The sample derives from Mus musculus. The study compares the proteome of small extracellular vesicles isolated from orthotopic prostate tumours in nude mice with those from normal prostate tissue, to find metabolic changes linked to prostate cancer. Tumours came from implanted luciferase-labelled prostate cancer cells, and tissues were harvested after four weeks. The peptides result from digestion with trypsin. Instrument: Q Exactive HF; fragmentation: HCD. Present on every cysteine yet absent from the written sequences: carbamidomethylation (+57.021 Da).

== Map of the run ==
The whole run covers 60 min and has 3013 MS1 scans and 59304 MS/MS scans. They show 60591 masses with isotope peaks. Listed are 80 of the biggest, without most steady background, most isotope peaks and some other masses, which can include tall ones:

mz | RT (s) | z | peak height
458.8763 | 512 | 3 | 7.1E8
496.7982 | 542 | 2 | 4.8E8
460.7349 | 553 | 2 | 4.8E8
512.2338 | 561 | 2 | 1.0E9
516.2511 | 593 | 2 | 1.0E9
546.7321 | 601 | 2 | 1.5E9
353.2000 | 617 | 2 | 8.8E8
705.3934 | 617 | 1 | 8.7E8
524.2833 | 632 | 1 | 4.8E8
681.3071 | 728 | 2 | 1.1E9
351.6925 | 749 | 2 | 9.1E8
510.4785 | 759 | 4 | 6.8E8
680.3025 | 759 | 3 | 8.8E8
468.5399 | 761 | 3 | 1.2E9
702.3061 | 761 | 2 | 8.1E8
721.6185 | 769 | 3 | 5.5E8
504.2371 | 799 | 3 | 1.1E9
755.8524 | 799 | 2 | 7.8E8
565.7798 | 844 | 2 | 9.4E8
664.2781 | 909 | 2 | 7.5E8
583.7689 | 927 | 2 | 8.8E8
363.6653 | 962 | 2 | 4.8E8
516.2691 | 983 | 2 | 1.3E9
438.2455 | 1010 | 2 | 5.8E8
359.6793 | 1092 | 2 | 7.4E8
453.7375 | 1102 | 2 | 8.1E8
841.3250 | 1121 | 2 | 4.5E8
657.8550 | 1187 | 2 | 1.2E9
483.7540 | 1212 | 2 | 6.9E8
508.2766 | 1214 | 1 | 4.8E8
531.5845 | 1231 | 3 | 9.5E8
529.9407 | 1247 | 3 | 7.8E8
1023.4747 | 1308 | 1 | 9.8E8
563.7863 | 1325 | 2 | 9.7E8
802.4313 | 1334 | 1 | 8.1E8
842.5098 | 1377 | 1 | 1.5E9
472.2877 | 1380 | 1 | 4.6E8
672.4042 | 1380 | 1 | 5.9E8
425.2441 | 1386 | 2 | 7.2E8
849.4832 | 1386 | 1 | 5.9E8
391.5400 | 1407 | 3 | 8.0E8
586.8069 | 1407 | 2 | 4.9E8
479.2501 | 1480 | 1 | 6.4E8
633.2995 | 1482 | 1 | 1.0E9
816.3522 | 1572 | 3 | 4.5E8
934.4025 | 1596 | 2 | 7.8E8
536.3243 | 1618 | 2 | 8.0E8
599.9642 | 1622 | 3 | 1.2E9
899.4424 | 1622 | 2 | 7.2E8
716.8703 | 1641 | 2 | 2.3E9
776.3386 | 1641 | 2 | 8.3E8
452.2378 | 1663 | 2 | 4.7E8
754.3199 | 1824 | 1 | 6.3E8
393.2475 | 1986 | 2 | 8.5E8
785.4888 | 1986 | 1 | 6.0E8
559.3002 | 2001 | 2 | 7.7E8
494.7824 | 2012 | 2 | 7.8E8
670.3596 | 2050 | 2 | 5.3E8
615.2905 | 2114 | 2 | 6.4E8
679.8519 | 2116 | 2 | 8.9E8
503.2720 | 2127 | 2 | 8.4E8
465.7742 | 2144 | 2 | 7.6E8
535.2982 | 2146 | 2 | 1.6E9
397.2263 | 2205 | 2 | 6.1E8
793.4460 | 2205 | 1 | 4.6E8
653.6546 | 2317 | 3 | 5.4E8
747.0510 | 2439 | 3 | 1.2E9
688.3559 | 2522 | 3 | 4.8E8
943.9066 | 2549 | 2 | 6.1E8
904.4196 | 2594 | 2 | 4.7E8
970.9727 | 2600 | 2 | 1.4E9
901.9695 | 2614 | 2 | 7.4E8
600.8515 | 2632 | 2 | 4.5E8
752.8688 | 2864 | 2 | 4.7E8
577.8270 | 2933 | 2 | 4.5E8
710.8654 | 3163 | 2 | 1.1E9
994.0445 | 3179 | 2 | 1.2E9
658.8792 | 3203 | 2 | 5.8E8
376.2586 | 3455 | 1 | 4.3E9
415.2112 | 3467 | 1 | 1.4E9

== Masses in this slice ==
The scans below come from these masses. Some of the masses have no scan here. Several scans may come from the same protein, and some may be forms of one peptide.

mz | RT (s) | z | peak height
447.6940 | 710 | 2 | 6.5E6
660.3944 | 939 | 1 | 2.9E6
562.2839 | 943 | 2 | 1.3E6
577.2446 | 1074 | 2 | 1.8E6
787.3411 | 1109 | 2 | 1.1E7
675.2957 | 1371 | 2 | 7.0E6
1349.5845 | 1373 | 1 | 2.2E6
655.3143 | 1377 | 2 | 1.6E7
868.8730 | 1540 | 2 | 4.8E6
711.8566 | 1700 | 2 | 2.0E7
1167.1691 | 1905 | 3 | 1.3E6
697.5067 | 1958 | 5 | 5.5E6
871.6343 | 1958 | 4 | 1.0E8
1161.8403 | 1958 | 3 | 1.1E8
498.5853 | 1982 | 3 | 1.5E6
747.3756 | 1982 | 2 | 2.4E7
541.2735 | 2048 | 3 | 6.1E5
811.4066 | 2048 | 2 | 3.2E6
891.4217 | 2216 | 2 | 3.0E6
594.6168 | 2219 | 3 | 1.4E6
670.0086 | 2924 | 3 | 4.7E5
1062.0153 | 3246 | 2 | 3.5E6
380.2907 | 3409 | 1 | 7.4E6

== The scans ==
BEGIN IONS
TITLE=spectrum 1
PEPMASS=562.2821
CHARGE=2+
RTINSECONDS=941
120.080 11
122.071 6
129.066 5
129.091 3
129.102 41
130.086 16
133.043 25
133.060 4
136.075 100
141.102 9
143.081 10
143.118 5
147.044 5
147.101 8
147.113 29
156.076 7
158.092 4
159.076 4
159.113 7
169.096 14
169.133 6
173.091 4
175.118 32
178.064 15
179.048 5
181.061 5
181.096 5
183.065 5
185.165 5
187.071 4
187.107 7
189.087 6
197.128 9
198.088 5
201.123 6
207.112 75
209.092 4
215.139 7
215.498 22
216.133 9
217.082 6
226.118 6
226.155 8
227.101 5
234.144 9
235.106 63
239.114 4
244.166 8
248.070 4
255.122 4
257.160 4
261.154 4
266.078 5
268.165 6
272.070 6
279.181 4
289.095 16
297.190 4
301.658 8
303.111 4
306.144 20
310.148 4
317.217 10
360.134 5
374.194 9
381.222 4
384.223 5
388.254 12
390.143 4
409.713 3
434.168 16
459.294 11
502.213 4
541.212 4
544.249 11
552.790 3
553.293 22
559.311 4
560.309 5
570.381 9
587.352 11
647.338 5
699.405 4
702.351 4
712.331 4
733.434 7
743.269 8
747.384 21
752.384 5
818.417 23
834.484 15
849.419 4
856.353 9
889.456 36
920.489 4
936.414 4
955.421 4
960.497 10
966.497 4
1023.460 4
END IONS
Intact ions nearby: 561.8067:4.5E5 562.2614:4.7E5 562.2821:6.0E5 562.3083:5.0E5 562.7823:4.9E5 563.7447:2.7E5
Fragment assignments: 147.11 y1 +K, 317.22 y3 +GI, 388.25 y4 +A, 459.29 y5 +A, 587.35 y6 +Q, 747.38 y7 +C, 374.19 y7²⁺, 818.42 y8 +A, 409.71 y8²⁺, 889.46 y9 +A, 960.50 y10 +A, 235.11 b2 +YA, 306.14 b3 +A, 129.10 y1-H2O, 130.09 y1-NH3, 207.11 a2, 129.07 AG internal, 143.08 AA internal, 289.10 CQ internal, 303.11 AAC internal, 360.13 ACQ internal, 133.04 imm C(cam), 136.08 imm Y
Candidate peptides:
1. YAAACQAAGIK (99%)
Source protein: Mucin-2 (Fcgbpl1, E9PVG8)

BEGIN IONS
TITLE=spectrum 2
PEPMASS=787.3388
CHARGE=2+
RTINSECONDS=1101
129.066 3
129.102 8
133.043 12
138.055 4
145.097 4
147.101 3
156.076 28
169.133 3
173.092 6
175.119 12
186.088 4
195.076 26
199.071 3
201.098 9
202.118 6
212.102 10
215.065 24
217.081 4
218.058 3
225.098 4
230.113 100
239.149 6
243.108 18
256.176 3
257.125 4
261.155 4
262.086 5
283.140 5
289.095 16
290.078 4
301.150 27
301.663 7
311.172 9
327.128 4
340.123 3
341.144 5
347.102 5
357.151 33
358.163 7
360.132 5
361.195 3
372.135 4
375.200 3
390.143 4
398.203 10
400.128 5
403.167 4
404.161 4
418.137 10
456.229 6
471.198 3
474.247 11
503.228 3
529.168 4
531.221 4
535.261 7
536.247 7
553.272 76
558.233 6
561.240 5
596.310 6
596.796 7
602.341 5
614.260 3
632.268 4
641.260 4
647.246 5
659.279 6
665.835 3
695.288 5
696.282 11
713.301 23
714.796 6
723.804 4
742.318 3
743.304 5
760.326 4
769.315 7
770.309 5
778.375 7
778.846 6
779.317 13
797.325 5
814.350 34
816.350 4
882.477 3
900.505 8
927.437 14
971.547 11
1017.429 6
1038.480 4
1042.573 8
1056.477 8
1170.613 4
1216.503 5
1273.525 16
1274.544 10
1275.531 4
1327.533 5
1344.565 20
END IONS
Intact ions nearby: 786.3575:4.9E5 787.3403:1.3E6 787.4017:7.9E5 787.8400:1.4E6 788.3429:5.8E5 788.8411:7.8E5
Fragment assignments: 156.08 y1 +H, 243.11 y2 +S, 357.15 y3 +N, 553.27 y5 +PV, 713.30 y6 +C, 814.35 y7 +T, 927.44 y8 +I, 1056.48 y9 +E, 1216.50 y10 +C, 1273.53 y11 +G, 1344.57 y12 +A, 230.11 b2 +TQ, 301.15 b3 +A, 647.25 b6 +GCE, 760.33 b7 +I, 225.10 y2-H2O, 340.12 y3-NH3, 535.26 y5-H2O, 536.25 y5-NH3, 695.29 y6-H2O, 696.28 y6-NH3, 797.33 y7-NH3, 1327.53 y12-NH3, 212.10 b2-H2O, 283.14 b3-H2O, 341.14 b4-NH3, 742.32 b7-H2O, 743.30 b7-NH3, 202.12 a2, 129.07 AG internal, 218.06 GC internal, 257.13 QAG internal, 262.09 TC internal, 289.10 AGC internal, 290.08 CE internal, 311.17 PVN internal, 347.10 GCE internal, 398.20 PVNS internal, 418.14 AGCE internal, 471.20 CPVN internal, 133.04 imm C(cam)
Candidate peptides:
1. TQAGCEITCPVNSH (99%)
Source protein: Mucin-2 (Fcgbpl1, E9PVG8)

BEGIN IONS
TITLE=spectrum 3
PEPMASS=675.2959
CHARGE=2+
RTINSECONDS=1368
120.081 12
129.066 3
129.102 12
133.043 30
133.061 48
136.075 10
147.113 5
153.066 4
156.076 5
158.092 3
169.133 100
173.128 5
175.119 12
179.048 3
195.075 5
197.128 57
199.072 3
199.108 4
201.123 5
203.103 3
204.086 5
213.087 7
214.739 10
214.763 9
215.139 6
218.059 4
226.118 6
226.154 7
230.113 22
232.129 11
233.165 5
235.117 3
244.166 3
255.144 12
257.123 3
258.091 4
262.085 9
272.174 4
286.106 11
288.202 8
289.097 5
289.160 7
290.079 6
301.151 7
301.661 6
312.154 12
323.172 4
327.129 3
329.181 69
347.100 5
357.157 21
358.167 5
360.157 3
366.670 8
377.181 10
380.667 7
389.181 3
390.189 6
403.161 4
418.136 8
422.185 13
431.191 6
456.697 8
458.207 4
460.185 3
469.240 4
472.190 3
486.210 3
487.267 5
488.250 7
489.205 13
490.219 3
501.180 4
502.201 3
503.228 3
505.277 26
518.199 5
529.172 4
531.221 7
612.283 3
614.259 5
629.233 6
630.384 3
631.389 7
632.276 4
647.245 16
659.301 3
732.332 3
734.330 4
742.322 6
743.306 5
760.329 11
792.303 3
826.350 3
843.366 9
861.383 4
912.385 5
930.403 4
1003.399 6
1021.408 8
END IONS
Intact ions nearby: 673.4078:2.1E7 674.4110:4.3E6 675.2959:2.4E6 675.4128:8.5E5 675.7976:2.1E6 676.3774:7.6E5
Against scan 2, the neutral mass is about 224.09 Da lighter. The peaks in common include scan 2's b2, b3, b6 and b7. Moved by the same mass: scan 2's y3 to 133.06 (y1 here), y5 to 329.18 (y3 here).
Fragment assignments: 133.06 y1 +N, 232.13 y2 +V, 329.18 y3 +P, 230.11 b2 +TQ, 301.15 b3 +A, 358.17 b4 +G, 518.20 b5 +C, 647.25 b6 +E, 760.33 b7 +I, 861.38 b8 +T, 1021.41 b9 +C, 312.15 y3-NH3, 472.19 y4-NH3, 213.09 b2-NH3, 501.18 b5-NH3, 629.23 b6-H2O, 742.32 b7-H2O, 743.31 b7-NH3, 843.37 b8-H2O, 1003.40 b9-H2O, 732.33 a7, 257.12 QAG internal, 289.10 AGC internal, 347.10 GCE internal, 357.16 CPV internal, 403.16 CEI internal, 418.14 AGCE internal, 458.21 TCPV internal, 460.19 GCEI internal, 133.04 imm C(cam)
Candidate peptides:
1. TQAGCEITCPVN (99%)
Source protein: Mucin-2 (Fcgbpl1, E9PVG8)

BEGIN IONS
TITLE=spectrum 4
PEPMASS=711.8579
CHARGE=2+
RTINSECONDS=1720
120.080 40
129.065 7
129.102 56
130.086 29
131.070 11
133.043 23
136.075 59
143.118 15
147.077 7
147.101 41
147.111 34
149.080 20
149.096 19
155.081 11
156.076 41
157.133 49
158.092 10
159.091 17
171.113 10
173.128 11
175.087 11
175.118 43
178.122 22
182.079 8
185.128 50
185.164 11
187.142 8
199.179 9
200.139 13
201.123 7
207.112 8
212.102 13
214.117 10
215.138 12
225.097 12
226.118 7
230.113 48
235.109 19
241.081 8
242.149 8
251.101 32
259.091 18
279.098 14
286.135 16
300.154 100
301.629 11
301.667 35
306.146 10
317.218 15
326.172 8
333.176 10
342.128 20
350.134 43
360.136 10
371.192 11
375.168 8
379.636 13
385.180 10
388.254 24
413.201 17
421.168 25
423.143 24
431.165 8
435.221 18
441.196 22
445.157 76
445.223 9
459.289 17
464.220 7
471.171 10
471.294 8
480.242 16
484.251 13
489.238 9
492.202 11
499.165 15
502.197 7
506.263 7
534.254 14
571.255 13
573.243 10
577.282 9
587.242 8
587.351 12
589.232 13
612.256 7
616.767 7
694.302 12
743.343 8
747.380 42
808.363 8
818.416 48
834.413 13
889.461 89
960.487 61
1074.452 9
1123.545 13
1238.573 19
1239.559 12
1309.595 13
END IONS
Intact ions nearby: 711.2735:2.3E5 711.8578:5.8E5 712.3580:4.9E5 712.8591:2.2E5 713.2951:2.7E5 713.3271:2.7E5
Relative to scan 1, the neutral mass is about 299.15 Da heavier. The peaks in common include that scan's y3, y4, y5, y6, y7, y8, y9 and y10. Shifted by that mass: that scan's b2 to 534.25 (b5 here).
Fragment assignments: 147.11 y1 +K, 317.22 y3 +GI, 388.25 y4 +A, 459.29 y5 +A, 587.35 y6 +Q, 747.38 y7 +C, 818.42 y8 +A, 889.46 y9 +A, 960.49 y10 +A, 1123.55 y11 +Y, 1238.57 y12 +D, 1309.60 y13 +A, 185.13 b2 +LA, 300.15 b3 +D, 534.25 b5 +YA, 129.10 y1-H2O, 130.09 y1-NH3, 157.13 a2, 506.26 a5, 214.12 AAA internal, 242.15 AGI internal, 306.15 YAA internal, 350.13 ADY internal, 421.17 ADYA internal, 133.04 imm C(cam), 136.08 imm Y
Candidate peptides:
1. LADYAAACQAAGIK (99%)
Source protein: Mucin-2 (Fcgbpl1, E9PVG8)

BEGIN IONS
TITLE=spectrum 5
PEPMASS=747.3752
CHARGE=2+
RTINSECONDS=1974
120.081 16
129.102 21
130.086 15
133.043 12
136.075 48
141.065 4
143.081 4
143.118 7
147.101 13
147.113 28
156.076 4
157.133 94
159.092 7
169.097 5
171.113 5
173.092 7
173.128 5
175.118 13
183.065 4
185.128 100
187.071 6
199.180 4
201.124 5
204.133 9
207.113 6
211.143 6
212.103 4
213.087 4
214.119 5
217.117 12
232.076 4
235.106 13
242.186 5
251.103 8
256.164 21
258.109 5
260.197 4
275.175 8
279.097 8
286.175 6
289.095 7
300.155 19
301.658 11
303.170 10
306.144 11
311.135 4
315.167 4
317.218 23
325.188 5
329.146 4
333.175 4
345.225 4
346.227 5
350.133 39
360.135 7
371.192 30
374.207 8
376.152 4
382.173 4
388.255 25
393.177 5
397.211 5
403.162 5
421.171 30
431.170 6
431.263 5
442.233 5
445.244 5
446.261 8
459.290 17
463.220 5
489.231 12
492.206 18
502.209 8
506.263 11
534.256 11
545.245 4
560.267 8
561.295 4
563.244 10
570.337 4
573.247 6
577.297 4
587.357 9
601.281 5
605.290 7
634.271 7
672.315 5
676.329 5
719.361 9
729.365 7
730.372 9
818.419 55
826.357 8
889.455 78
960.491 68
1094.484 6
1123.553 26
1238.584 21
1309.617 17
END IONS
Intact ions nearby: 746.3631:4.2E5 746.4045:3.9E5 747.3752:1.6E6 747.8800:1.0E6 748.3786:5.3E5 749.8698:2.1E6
Compared with scan 4, this peptide measures about 71.03 Da heavier. The peaks in common include that scan's y4, y5, y8, y9, y10, y11, y12 and y13. Shifted by that mass: that scan's b2 to 256.16 (b3 here), b3 to 371.19 (b4 here), b5 to 605.29 (b6 here).
Fragment assignments: 147.11 y1 +K, 260.20 y2 +I, 317.22 y3 +G, 388.26 y4 +A, 459.29 y5 +A, 818.42 y8 +ACQ, 889.46 y9 +A, 960.49 y10 +A, 1123.55 y11 +Y, 1238.58 y12 +D, 1309.62 y13 +A, 185.13 b2 +AL, 256.16 b3 +A, 371.19 b4 +D, 534.26 b5 +Y, 605.29 b6 +A, 676.33 b7 +A, 129.10 y1-H2O, 130.09 y1-NH3, 242.19 y2-H2O, 157.13 a2, 506.26 a5, 577.30 a6, 143.08 AA internal, 143.12 GI-CO internal, 171.11 GI internal, 187.07 AD internal, 207.11 YA-CO internal, 214.12 AAA internal, 232.08 AC internal, 235.11 YA internal, 251.10 DY-CO internal, 279.10 DY internal, 289.10 CQ internal, 300.16 LAD internal, 306.14 YAA internal, 350.13 ADY internal, 360.14 ACQ internal, 421.17 ADYA internal, 431.17 AACQ internal, 463.22 LADY internal, 133.04 imm C(cam), 136.08 imm Y
Candidate peptides:
1. ALADYAAACQAAGIK (99%)
Source protein: Mucin-2 (Fcgbpl1, E9PVG8)

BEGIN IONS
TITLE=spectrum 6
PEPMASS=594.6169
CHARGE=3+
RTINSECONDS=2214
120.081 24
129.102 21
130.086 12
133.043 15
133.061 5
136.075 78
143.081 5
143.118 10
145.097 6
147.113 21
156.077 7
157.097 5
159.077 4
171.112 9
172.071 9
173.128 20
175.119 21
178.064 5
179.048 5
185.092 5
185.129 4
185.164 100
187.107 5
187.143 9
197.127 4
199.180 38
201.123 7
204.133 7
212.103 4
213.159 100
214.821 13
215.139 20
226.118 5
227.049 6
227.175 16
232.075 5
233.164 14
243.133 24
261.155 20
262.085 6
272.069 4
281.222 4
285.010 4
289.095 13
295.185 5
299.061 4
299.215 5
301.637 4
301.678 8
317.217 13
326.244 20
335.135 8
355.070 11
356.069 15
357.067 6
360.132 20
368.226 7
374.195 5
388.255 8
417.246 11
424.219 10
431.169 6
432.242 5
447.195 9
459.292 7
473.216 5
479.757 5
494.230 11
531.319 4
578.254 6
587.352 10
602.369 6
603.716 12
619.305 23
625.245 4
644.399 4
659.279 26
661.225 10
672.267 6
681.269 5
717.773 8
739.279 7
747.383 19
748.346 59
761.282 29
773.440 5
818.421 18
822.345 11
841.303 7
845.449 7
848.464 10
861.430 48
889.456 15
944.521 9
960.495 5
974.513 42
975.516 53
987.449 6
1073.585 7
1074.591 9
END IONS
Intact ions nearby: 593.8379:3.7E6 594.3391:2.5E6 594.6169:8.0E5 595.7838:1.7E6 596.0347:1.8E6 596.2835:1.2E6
Against scan 5, this peptide measures about 288.09 Da heavier. Recurring here: that scan's y1, y3, y4, y5, y8, y9 and y10. Moved by the same mass: that scan's b2 to 473.22 (b4 here), b4 to 659.28 (b6 here), b5 to 822.35 (b7 here).
Fragment assignments: 147.11 y1 +K, 317.22 y3 +GI, 388.26 y4 +A, 459.29 y5 +A, 587.35 y6 +Q, 747.38 y7 +C, 374.20 y7²⁺, 818.42 y8 +A, 889.46 y9 +A, 960.50 y10 +A, 289.10 b2 +CQ, 360.13 b3 +A, 473.22 b4 +L, 659.28 b6 +AD, 822.35 b7 +Y, 129.10 y1-H2O, 130.09 y1-NH3, 272.07 b2-NH3, 133.04 a1, 431.17 AACQ internal, 136.08 imm Y
Candidate peptides:
1. CQALADYAAACQAAGIK (99%)
Source protein: Mucin-2 (Fcgbpl1, E9PVG8)

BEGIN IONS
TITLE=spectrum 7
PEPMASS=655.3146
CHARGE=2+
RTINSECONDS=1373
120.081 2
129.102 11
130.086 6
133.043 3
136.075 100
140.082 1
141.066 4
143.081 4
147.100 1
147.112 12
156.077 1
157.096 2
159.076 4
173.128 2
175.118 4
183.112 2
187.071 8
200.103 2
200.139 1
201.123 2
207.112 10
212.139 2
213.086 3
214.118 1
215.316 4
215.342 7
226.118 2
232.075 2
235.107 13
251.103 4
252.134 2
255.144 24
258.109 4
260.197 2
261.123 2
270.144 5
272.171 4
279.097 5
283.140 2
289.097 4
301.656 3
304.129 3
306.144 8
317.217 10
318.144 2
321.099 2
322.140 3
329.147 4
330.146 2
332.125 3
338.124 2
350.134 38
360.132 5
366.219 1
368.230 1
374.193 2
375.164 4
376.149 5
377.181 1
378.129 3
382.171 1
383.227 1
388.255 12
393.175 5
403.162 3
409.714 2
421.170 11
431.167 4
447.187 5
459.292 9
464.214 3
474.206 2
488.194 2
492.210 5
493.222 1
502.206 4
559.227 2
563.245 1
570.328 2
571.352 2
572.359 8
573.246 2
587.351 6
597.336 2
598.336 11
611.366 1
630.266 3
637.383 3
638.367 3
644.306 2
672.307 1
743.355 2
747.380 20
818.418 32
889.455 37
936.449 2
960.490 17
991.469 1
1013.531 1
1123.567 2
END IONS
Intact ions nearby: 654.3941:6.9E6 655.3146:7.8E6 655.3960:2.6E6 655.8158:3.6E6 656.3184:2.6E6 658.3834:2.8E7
Against scan 4, the neutral mass is about 113.09 Da lighter. The peaks in common include scan 4's y3, y4, y5, y6, y7, y8, y9 and y10. Moved by the same mass: that scan's b3 to 187.07 (b2 here), b5 to 421.17 (b4 here).
Fragment assignments: 147.11 y1 +K, 260.20 y2 +I, 317.22 y3 +G, 388.26 y4 +A, 459.29 y5 +A, 587.35 y6 +Q, 747.38 y7 +C, 374.19 y7²⁺, 818.42 y8 +A, 409.71 y8²⁺, 889.46 y9 +A, 960.49 y10 +A, 187.07 b2 +AD, 350.13 b3 +Y, 421.17 b4 +A, 492.21 b5 +A, 563.25 b6 +A, 129.10 y1-H2O, 130.09 y1-NH3, 570.33 y6-NH3, 332.13 b3-H2O, 403.16 b4-H2O, 159.08 a2, 322.14 a3, 393.18 a4, 464.21 a5, 143.08 AA internal, 200.10 QA internal, 207.11 YA-CO internal, 214.12 AAA internal, 232.08 AC internal, 235.11 YA internal, 251.10 DY-CO internal, 279.10 DY internal, 289.10 CQ internal, 306.14 YAA internal, 360.13 ACQ internal, 377.18 YAAA internal, 431.17 AACQ internal, 133.04 imm C(cam), 136.08 imm Y
Candidate peptides:
1. ADYAAACQAAGIK (99%)
Source protein: Mucin-2 (Fcgbpl1, E9PVG8)

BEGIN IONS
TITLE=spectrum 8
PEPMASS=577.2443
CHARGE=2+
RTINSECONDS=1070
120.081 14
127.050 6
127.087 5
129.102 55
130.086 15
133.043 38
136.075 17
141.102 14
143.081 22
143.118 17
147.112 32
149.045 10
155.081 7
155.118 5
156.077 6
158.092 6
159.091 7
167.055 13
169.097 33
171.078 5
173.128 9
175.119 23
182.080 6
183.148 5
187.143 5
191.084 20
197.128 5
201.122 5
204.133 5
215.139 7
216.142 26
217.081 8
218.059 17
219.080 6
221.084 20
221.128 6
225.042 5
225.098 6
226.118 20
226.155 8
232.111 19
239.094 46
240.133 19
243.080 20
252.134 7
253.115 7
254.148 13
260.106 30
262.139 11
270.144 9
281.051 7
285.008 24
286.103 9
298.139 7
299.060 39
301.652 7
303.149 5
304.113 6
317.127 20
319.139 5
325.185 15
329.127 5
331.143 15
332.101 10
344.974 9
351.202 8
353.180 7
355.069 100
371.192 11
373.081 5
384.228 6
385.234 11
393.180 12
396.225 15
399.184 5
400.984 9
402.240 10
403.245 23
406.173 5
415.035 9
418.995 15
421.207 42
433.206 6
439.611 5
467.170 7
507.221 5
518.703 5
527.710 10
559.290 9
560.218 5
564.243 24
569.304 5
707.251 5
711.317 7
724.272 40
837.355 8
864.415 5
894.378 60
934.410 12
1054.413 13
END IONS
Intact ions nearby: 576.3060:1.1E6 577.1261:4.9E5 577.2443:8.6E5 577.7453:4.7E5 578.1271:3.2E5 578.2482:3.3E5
Fragment assignments: 147.11 y1 +K, 262.14 y2 +D, 393.18 y3 +M, 507.22 y4 +N, 564.24 y5 +G, 724.27 y6 +C, 837.36 y7 +L, 894.38 y8 +G, 1054.41 y9 +C, 527.71 y9²⁺, 260.11 b2 +VC, 317.13 b3 +G, 129.10 y1-H2O, 130.09 y1-NH3, 707.25 y6-NH3, 518.70 y9-H2O²⁺, 232.11 a2, 331.14 CGL internal, 332.10 CGN internal, 133.04 imm C(cam)
Candidate peptides:
1. VCGLCGNMDK (99%)
Source protein: Mucin-2 (Fcgbpl1, E9PVG8)

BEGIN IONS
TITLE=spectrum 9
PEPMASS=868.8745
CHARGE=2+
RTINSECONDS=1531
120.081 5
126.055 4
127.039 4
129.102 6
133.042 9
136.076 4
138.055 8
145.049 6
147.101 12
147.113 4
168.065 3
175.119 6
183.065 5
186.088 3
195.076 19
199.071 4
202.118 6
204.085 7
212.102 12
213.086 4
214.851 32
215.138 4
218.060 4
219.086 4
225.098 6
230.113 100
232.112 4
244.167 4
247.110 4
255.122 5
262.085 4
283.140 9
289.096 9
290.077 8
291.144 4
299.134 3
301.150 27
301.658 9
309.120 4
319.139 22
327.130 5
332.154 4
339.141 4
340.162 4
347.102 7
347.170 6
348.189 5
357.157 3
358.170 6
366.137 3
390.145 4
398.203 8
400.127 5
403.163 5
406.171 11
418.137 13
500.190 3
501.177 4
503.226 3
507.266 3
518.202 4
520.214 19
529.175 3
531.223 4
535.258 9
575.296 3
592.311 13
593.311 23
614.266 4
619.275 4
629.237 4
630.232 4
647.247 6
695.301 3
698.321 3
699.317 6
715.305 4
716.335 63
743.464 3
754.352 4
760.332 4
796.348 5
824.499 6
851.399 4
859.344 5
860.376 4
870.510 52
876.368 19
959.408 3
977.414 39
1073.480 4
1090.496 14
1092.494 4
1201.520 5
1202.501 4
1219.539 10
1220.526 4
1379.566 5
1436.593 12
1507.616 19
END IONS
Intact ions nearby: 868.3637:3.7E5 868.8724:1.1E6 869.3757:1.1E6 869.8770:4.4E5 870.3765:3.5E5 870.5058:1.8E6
Compared with scan 2, the neutral mass is about 163.07 Da heavier. The peaks in common include scan 2's b2, b3, b6 and b7. Moved by the same mass: that scan's y1 to 319.14 (y2 here), y2 to 406.17 (y3 here), y3 to 520.21 (y4 here), y5 to 716.34 (y6 here), y6 to 876.37 (y7 here).
Fragment assignments: 319.14 y2 +HY, 406.17 y3 +S, 520.21 y4 +N, 716.34 y6 +PV, 876.37 y7 +C, 977.41 y8 +T, 1090.50 y9 +I, 1219.54 y10 +E, 1379.57 y11 +C, 1436.59 y12 +G, 1507.62 y13 +A, 230.11 b2 +TQ, 301.15 b3 +A, 358.17 b4 +G, 518.20 b5 +C, 647.25 b6 +E, 760.33 b7 +I, 698.32 y6-H2O, 859.34 y7-NH3, 959.41 y8-H2O, 1073.48 y9-NH3, 1201.52 y10-H2O, 212.10 b2-H2O, 213.09 b2-NH3, 283.14 b3-H2O, 340.16 b4-H2O, 500.19 b5-H2O, 501.18 b5-NH3, 629.24 b6-H2O, 202.12 a2, 215.14 IT internal, 218.06 GC internal, 225.10 SH internal, 262.09 TC internal, 289.10 AGC internal, 339.14 NSH internal, 347.10 GCE internal, 357.16 CPV internal, 398.20 PVNS internal, 403.16 CEI internal, 418.14 AGCE internal, 535.26 PVNSH internal, 133.04 imm C(cam), 136.08 imm Y
Candidate peptides:
1. TQAGCEITCPVNSHY (99%)
Source protein: Mucin-2 (Fcgbpl1, E9PVG8)

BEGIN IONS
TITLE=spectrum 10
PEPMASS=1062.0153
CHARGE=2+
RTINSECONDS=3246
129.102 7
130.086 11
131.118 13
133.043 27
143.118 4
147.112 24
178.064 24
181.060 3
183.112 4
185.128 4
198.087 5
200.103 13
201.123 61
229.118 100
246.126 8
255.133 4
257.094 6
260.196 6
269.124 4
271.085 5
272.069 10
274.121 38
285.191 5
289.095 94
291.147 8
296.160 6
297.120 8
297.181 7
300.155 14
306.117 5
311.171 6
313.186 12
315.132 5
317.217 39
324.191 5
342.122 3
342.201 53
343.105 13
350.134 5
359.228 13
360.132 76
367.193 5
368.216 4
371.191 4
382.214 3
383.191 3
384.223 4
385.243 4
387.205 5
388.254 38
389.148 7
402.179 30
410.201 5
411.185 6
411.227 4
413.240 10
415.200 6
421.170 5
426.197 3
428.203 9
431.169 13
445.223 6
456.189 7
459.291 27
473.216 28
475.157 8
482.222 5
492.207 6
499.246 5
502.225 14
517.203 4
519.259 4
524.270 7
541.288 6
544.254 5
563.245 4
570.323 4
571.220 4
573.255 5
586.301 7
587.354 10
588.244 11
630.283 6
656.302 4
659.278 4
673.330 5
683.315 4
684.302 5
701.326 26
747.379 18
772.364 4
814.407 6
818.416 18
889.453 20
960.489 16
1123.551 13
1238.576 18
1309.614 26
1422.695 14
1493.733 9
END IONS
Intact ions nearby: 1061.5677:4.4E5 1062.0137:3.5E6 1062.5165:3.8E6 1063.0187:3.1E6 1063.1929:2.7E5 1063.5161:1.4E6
Relative to scan 6, this peptide measures about 341.19 Da heavier. The peaks in common include scan 6's y3, y4, y5, y6, y7, y8, y9 and y10. Moved by the same mass: scan 6's b2 to 630.28 (b5 here), b3 to 701.33 (b6 here), b4 to 814.41 (b7 here).
Fragment assignments: 147.11 y1 +K, 260.20 y2 +I, 317.22 y3 +G, 388.25 y4 +A, 459.29 y5 +A, 587.35 y6 +Q, 747.38 y7 +C, 818.42 y8 +A, 889.45 y9 +A, 960.49 y10 +A, 1123.55 y11 +Y, 1238.58 y12 +D, 1309.61 y13 +A, 1422.70 y14 +L, 1493.73 y15 +A, 229.12 b2 +DI, 342.20 b3 +L, 630.28 b5 +CQ, 701.33 b6 +A, 814.41 b7 +L, 129.10 y1-H2O, 130.09 y1-NH3, 570.32 y6-NH3, 324.19 b3-H2O, 683.32 b6-H2O, 684.30 b6-NH3, 201.12 a2, 673.33 a6, 185.13 AL internal, 200.10 QA internal, 246.13 LC-CO internal, 274.12 LC internal, 289.10 CQ internal, 300.16 LAD internal, 313.19 QAL internal, 350.13 ADY internal, 360.13 CQA internal, 371.19 ALAD internal, 384.22 QALA internal, 387.21 ILC internal, 402.18 LCQ internal, 421.17 ADYA internal, 431.17 AACQ internal, 473.22 LCQA internal, 133.04 imm C(cam)
Candidate peptides:
1. DILCQALADYAAACQAAGIK (99%)
Source protein: Mucin-2 (Fcgbpl1, E9PVG8)

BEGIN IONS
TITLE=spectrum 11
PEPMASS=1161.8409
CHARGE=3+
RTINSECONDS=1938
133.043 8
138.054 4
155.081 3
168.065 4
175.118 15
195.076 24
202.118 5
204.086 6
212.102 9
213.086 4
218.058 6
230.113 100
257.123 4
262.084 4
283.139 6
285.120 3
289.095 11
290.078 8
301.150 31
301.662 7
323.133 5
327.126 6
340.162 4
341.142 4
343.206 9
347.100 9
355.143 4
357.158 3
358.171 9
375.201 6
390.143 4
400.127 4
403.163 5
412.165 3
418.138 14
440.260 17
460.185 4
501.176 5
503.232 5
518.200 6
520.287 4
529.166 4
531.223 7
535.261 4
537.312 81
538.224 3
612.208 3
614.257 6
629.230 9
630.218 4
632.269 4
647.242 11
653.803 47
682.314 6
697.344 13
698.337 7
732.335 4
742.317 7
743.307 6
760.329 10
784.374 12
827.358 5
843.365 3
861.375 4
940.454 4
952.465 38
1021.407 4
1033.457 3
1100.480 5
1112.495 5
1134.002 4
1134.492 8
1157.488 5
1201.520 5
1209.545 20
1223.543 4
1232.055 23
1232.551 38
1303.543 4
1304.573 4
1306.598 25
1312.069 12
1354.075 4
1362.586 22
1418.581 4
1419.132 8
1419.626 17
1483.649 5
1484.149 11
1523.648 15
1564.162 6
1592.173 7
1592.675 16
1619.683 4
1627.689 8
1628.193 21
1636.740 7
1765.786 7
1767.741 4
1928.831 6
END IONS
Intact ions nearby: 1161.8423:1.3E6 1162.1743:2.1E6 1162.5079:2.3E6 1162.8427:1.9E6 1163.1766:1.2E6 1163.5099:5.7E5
Relative to scan 9, the neutral mass is about 1746.77 Da heavier. Shared peaks include scan 9's b2, b3, b4, b5, b6 and b7.
Fragment assignments: 175.12 y1 +R, 343.21 y3 +PA, 440.26 y4 +P, 537.31 y5 +P, 697.34 y6 +C, 784.37 y7 +S, 952.47 y9 +PA, 1112.50 y10 +C, 1209.55 y11 +P, 1306.60 y12 +P, 653.80 y12²⁺, 682.31 y13²⁺ +G, 1523.65 y14 +C, 1636.74 y15 +L, 1765.79 y16 +E, 1928.83 y17 +Y, 1033.46 y18²⁺ +H, 1232.06 y22²⁺, 1312.07 y23²⁺ +C, 1362.59 y24²⁺ +T, 1419.13 y25²⁺ +I, 1483.65 y26²⁺ +E, 1592.17 y28²⁺ +GC, 1627.69 y29²⁺ +A, 230.11 b2 +TQ, 301.15 b3 +A, 358.17 b4 +G, 518.20 b5 +C, 647.24 b6 +E, 760.33 b7 +I, 861.38 b8 +T, 1021.41 b9 +C, 1619.68 b29²⁺, 520.29 y5-NH3, 1223.54 y22-NH3²⁺, 1303.54 y23-NH3²⁺, 1354.08 y24-NH3²⁺, 212.10 b2-H2O, 213.09 b2-NH3, 283.14 b3-H2O, 340.16 b4-H2O, 341.14 b4-NH3, 501.18 b5-NH3, 629.23 b6-H2O, 630.22 b6-NH3, 742.32 b7-H2O, 743.31 b7-NH3, 843.37 b8-H2O, 202.12 a2, 732.34 a7, 155.08 GP internal, 218.06 GC internal, 257.12 QAG internal, 262.08 TC internal, 289.10 AGC internal, 290.08 CE internal, 347.10 GCE internal, 355.14 PPC internal, 357.16 CPV internal, 403.16 CEI internal, 412.17 CGPP internal, 418.14 AGCE internal, 460.19 GCEI internal, 535.26 PVNSH internal, 133.04 imm C(cam), 1232.55 y22²⁺+i, 1419.63 y25²⁺+i, 1484.15 y26²⁺+i, 1592.68 y28²⁺+i, 1628.19 y29²⁺+i
Candidate peptides:
1. TQAGCEITCPVNSHYELCGPPCPASCPPPAR (99%)
Source protein: Mucin-2 (Fcgbpl1, E9PVG8)

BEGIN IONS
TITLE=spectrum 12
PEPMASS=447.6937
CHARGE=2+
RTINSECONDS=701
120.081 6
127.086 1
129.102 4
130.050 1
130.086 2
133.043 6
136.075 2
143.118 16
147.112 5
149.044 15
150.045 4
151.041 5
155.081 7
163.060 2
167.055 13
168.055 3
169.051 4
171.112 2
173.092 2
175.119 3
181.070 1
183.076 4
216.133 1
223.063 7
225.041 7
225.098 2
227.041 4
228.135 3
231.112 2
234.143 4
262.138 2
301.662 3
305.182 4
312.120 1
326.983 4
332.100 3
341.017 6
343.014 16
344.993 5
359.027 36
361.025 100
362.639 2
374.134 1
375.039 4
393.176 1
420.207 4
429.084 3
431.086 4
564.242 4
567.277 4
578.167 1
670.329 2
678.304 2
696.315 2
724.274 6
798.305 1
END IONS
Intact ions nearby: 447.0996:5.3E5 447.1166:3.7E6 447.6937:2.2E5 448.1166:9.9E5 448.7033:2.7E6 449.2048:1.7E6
Relative to scan 8, the neutral mass is about 259.10 Da lighter. The peaks in common include that scan's y1, y2, y3, y5 and y6.
Fragment assignments: 147.11 y1 +K, 262.14 y2 +D, 393.18 y3 +M, 564.24 y5 +GN, 724.27 y6 +C, 362.64 y6²⁺, 171.11 b2 +GL, 129.10 y1-H2O, 130.09 y1-NH3, 143.12 a2, 133.04 imm C(cam)
Candidate peptides:
1. GLCGNMDK (80%)
Source protein: Mucin-2 (Fcgbpl1, E9PVG8), if the peptide is right

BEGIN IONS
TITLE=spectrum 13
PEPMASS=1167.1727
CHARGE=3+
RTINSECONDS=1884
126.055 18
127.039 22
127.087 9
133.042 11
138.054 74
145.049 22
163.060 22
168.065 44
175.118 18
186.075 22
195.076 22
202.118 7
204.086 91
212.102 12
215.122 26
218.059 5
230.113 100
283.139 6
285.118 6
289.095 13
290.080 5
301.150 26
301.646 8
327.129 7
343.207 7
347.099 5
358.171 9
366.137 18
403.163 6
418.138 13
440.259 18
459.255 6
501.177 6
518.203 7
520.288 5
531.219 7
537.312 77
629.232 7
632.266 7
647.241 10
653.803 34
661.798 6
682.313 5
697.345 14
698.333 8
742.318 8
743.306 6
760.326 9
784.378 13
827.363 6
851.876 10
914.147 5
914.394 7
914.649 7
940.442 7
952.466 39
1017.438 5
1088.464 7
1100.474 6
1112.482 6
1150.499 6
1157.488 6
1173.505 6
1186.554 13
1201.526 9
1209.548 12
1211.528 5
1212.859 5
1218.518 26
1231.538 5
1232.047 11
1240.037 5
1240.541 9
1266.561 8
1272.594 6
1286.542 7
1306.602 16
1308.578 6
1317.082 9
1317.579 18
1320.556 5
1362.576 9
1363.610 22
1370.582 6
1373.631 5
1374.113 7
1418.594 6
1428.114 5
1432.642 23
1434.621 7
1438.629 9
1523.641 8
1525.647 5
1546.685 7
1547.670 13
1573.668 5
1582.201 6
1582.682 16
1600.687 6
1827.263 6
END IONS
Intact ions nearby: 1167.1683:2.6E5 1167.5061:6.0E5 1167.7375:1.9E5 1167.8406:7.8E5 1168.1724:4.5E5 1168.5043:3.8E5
Against scan 11, the neutral mass is about 16.00 Da heavier. Shared peaks include scan 11's y7, y9, y10, y11, y12, y12²⁺, y13²⁺ and y14. Shifted by that mass, divided by the ion's charge: that scan's y22²⁺ to 1240.04, y24²⁺ to 1370.58.
Fragment assignments: 175.12 y1 +R, 343.21 y3 +PA, 440.26 y4 +P, 537.31 y5 +P, 697.35 y6 +C, 784.38 y7 +S, 952.47 y9 +PA, 1112.48 y10 +C, 1209.55 y11 +P, 1306.60 y12 +P, 653.80 y12²⁺, 1363.61 y13 +G, 682.31 y13²⁺, 1523.64 y14 +C, 1240.04 y22²⁺, 1370.58 y24²⁺ +TC, 230.11 b2 +TQ, 301.15 b3 +A, 358.17 b4 +G, 518.20 b5 +C, 647.24 b6 +E, 760.33 b7 +I, 520.29 y5-NH3, 1231.54 y22-NH3²⁺, 1418.59 y25-NH3²⁺, 212.10 b2-H2O, 283.14 b3-H2O, 501.18 b5-NH3, 629.23 b6-H2O, 742.32 b7-H2O, 743.31 b7-NH3, 202.12 a2, 289.10 AGC internal, 347.10 GCE internal, 403.16 CEI internal, 418.14 AGCE internal, 133.04 imm C(cam), 1232.05 y22-NH3²⁺+i, 1240.54 y22²⁺+i
Candidate peptides:
1. TQAGCEITCP(ox)VNSHYELCGPPCPASCPPPAR (55%)
2. TQAGCEITCPVNSH(ox)YELCGPPCPASCPPPAR (5%)
Source protein: Mucin-2 (Fcgbpl1, E9PVG8), if the peptide is right

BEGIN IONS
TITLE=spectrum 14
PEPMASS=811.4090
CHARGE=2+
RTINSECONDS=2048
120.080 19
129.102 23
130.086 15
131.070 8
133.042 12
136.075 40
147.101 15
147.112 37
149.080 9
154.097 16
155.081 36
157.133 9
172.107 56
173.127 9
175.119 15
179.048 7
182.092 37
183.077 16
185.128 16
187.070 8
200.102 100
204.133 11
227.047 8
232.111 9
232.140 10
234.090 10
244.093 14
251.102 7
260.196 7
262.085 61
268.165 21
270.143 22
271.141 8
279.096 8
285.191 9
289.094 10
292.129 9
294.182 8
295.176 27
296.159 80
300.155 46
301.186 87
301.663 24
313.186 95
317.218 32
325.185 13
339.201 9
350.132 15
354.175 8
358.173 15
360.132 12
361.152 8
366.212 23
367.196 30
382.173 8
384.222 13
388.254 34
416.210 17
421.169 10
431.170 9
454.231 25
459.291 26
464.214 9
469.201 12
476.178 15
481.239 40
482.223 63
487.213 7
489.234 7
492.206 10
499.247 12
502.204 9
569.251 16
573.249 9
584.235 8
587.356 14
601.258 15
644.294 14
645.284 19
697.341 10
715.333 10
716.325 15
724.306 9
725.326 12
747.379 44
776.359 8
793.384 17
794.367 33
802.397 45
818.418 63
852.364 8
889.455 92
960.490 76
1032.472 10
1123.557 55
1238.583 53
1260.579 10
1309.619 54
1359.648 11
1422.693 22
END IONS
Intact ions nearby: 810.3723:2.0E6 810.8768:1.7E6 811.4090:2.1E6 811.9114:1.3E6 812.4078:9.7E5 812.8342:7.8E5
Compared with scan 5, this peptide measures about 128.07 Da heavier. Recurring here: that scan's y4, y5, y8, y9, y10, y11, y12 and y13. Shifted by that mass: scan 5's b3 to 384.22 (b4 here), b4 to 499.25 (b5 here).
Fragment assignments: 147.11 y1 +K, 260.20 y2 +I, 317.22 y3 +G, 388.25 y4 +A, 459.29 y5 +A, 587.36 y6 +Q, 747.38 y7 +C, 818.42 y8 +A, 889.46 y9 +A, 960.49 y10 +A, 1123.56 y11 +Y, 1238.58 y12 +D, 1309.62 y13 +A, 1422.69 y14 +L, 200.10 b2 +QA, 313.19 b3 +L, 384.22 b4 +A, 499.25 b5 +D, 129.10 y1-H2O, 130.09 y1-NH3, 182.09 b2-H2O, 183.08 b2-NH3, 295.18 b3-H2O, 296.16 b3-NH3, 366.21 b4-H2O, 367.20 b4-NH3, 481.24 b5-H2O, 482.22 b5-NH3, 645.28 b6-NH3, 715.33 b7-H2O, 716.33 b7-NH3, 172.11 a2, 285.19 a3, 802.40 prec-H2O²⁺, 157.13 AL-CO internal, 185.13 AL internal, 187.07 AD internal, 251.10 DY-CO internal, 271.14 QAA internal, 279.10 DY internal, 289.09 CQ internal, 300.16 LAD internal, 350.13 ADY internal, 360.13 ACQ internal, 421.17 ADYA internal, 431.17 AACQ internal, 133.04 imm C(cam), 136.08 imm Y
Candidate peptides:
1. QALADYAAACQAAGIK (90%)
Source protein: Mucin-2 (Fcgbpl1, E9PVG8)

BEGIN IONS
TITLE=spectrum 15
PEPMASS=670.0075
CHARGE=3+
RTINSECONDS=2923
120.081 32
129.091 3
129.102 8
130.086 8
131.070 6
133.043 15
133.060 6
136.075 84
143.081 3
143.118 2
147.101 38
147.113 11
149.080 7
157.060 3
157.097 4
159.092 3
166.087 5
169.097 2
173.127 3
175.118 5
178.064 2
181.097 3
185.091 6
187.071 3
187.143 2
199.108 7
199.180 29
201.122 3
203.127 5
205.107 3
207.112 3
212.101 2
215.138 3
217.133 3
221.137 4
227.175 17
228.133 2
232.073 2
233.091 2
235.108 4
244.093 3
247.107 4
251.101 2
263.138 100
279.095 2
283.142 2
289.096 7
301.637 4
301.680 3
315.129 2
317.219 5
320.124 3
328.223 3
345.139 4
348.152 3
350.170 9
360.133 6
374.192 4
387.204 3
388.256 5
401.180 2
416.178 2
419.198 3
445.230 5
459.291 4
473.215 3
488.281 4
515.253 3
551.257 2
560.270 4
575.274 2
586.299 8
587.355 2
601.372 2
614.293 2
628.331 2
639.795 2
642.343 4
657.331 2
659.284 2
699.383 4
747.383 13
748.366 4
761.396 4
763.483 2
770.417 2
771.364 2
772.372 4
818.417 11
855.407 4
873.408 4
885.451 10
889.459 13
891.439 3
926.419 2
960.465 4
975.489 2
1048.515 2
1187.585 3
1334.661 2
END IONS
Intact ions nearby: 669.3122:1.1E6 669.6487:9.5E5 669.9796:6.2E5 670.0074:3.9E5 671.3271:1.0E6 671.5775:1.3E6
Compared with scan 10, the neutral mass is about 115.02 Da lighter. Shared peaks include that scan's y1, y3, y4, y5, y6, y7, y8 and y9. Shifted by that mass: scan 10's b6 to 586.30 (b5 here), b7 to 699.38 (b6 here).
Fragment assignments: 147.11 y1 +K, 317.22 y3 +GI, 388.26 y4 +A, 459.29 y5 +A, 587.36 y6 +Q, 747.38 y7 +C, 374.19 y7²⁺, 818.42 y8 +A, 889.46 y9 +A, 445.23 y9²⁺, 227.18 b2 +IL, 387.20 b3 +C, 586.30 b5 +QA, 699.38 b6 +L, 770.42 b7 +A, 885.45 b8 +D, 1048.52 b9 +Y, 129.10 y1-H2O, 130.09 y1-NH3, 199.18 a2, 360.13 CQA internal, 473.22 LCQA internal, 133.04 imm C(cam), 136.08 imm Y
Candidate peptides:
1. ILCQALADYAAACQAAGIK (99%)
Source protein: Mucin-2 (Fcgbpl1, E9PVG8)

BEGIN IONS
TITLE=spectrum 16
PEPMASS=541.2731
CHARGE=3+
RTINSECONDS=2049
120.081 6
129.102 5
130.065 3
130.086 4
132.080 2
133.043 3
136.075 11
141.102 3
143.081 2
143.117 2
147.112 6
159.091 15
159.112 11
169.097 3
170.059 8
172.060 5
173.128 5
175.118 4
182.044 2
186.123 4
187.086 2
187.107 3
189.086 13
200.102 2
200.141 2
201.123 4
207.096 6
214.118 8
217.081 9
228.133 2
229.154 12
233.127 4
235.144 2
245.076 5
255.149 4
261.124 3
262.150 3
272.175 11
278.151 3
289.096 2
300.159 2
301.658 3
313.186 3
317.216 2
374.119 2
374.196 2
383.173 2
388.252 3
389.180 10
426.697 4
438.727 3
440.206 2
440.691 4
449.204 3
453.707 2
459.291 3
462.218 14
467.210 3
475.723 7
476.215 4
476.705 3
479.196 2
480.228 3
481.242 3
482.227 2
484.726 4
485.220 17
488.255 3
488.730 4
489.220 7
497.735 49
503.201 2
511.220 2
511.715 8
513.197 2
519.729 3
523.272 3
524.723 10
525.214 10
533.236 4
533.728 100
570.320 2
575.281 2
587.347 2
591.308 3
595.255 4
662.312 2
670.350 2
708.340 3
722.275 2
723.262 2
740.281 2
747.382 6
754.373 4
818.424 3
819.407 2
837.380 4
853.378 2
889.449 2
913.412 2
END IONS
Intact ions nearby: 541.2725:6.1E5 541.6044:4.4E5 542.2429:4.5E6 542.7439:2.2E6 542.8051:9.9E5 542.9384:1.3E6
Same neutral mass as scan 14, in a different charge state and at about the same time. The peaks in common include that scan's y1, y3, y4, y5, y6, y7, y8 and y9.
Fragment assignments: 147.11 y1 +K, 317.22 y3 +GI, 159.11 y3²⁺, 388.25 y4 +A, 459.29 y5 +A, 587.35 y6 +Q, 747.38 y7 +C, 374.20 y7²⁺, 818.42 y8 +A, 889.45 y9 +A, 200.10 b2 +QA, 313.19 b3 +L, 662.31 b6 +ADY, 129.10 y1-H2O, 130.09 y1-NH3, 570.32 y6-NH3, 481.24 b5-H2O, 482.23 b5-NH3, 133.04 imm C(cam), 136.08 imm Y
Candidate peptides:
1. QALADYAAACQAAGIK (90%)
Source protein: Mucin-2 (Fcgbpl1, E9PVG8)

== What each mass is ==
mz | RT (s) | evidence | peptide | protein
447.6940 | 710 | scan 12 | GLCGNMDK (uncertain) | Fcgbpl1, if the peptide is right
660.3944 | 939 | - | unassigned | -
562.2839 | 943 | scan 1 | YAAACQAAGIK | Fcgbpl1
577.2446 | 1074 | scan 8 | VCGLCGNMDK | Fcgbpl1
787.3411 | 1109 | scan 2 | TQAGCEITCPVNSH | Fcgbpl1
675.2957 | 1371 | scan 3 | TQAGCEITCPVN | Fcgbpl1
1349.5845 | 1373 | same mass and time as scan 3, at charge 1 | TQAGCEITCPVN | Fcgbpl1
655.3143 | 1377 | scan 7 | ADYAAACQAAGIK | Fcgbpl1
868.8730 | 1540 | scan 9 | TQAGCEITCPVNSHY | Fcgbpl1
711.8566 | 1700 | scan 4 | LADYAAACQAAGIK | Fcgbpl1
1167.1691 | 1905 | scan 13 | TQAGCEITCP(ox)VNSHYELCGPPCPASCPPPAR (uncertain) | Fcgbpl1, if the peptide is right
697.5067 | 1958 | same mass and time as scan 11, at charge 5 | TQAGCEITCPVNSHYELCGPPCPASCPPPAR | Fcgbpl1
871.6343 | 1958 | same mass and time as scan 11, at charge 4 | TQAGCEITCPVNSHYELCGPPCPASCPPPAR | Fcgbpl1
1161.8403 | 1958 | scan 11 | TQAGCEITCPVNSHYELCGPPCPASCPPPAR | Fcgbpl1
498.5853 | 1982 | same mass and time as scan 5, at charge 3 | ALADYAAACQAAGIK | Fcgbpl1
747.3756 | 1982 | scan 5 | ALADYAAACQAAGIK | Fcgbpl1
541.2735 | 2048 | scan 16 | QALADYAAACQAAGIK | Fcgbpl1
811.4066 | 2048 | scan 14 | QALADYAAACQAAGIK | Fcgbpl1
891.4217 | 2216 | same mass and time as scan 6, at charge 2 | CQALADYAAACQAAGIK | Fcgbpl1
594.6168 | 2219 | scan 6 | CQALADYAAACQAAGIK | Fcgbpl1
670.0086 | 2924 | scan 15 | ILCQALADYAAACQAAGIK | Fcgbpl1
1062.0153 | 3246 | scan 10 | DILCQALADYAAACQAAGIK | Fcgbpl1
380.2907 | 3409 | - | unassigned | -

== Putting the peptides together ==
- Scans 1, 2, 3, 4, 5, 6, 7, 8, 9, 10, 11, 14, 15 and 16: 13 peptides of Mucin-2 (Fcgbpl1, E9PVG8). These scans cover residues 1390-1399, 1496-1515 and 1521-1551 of its 2581 residues. Scans 12 and 13 may belong here too.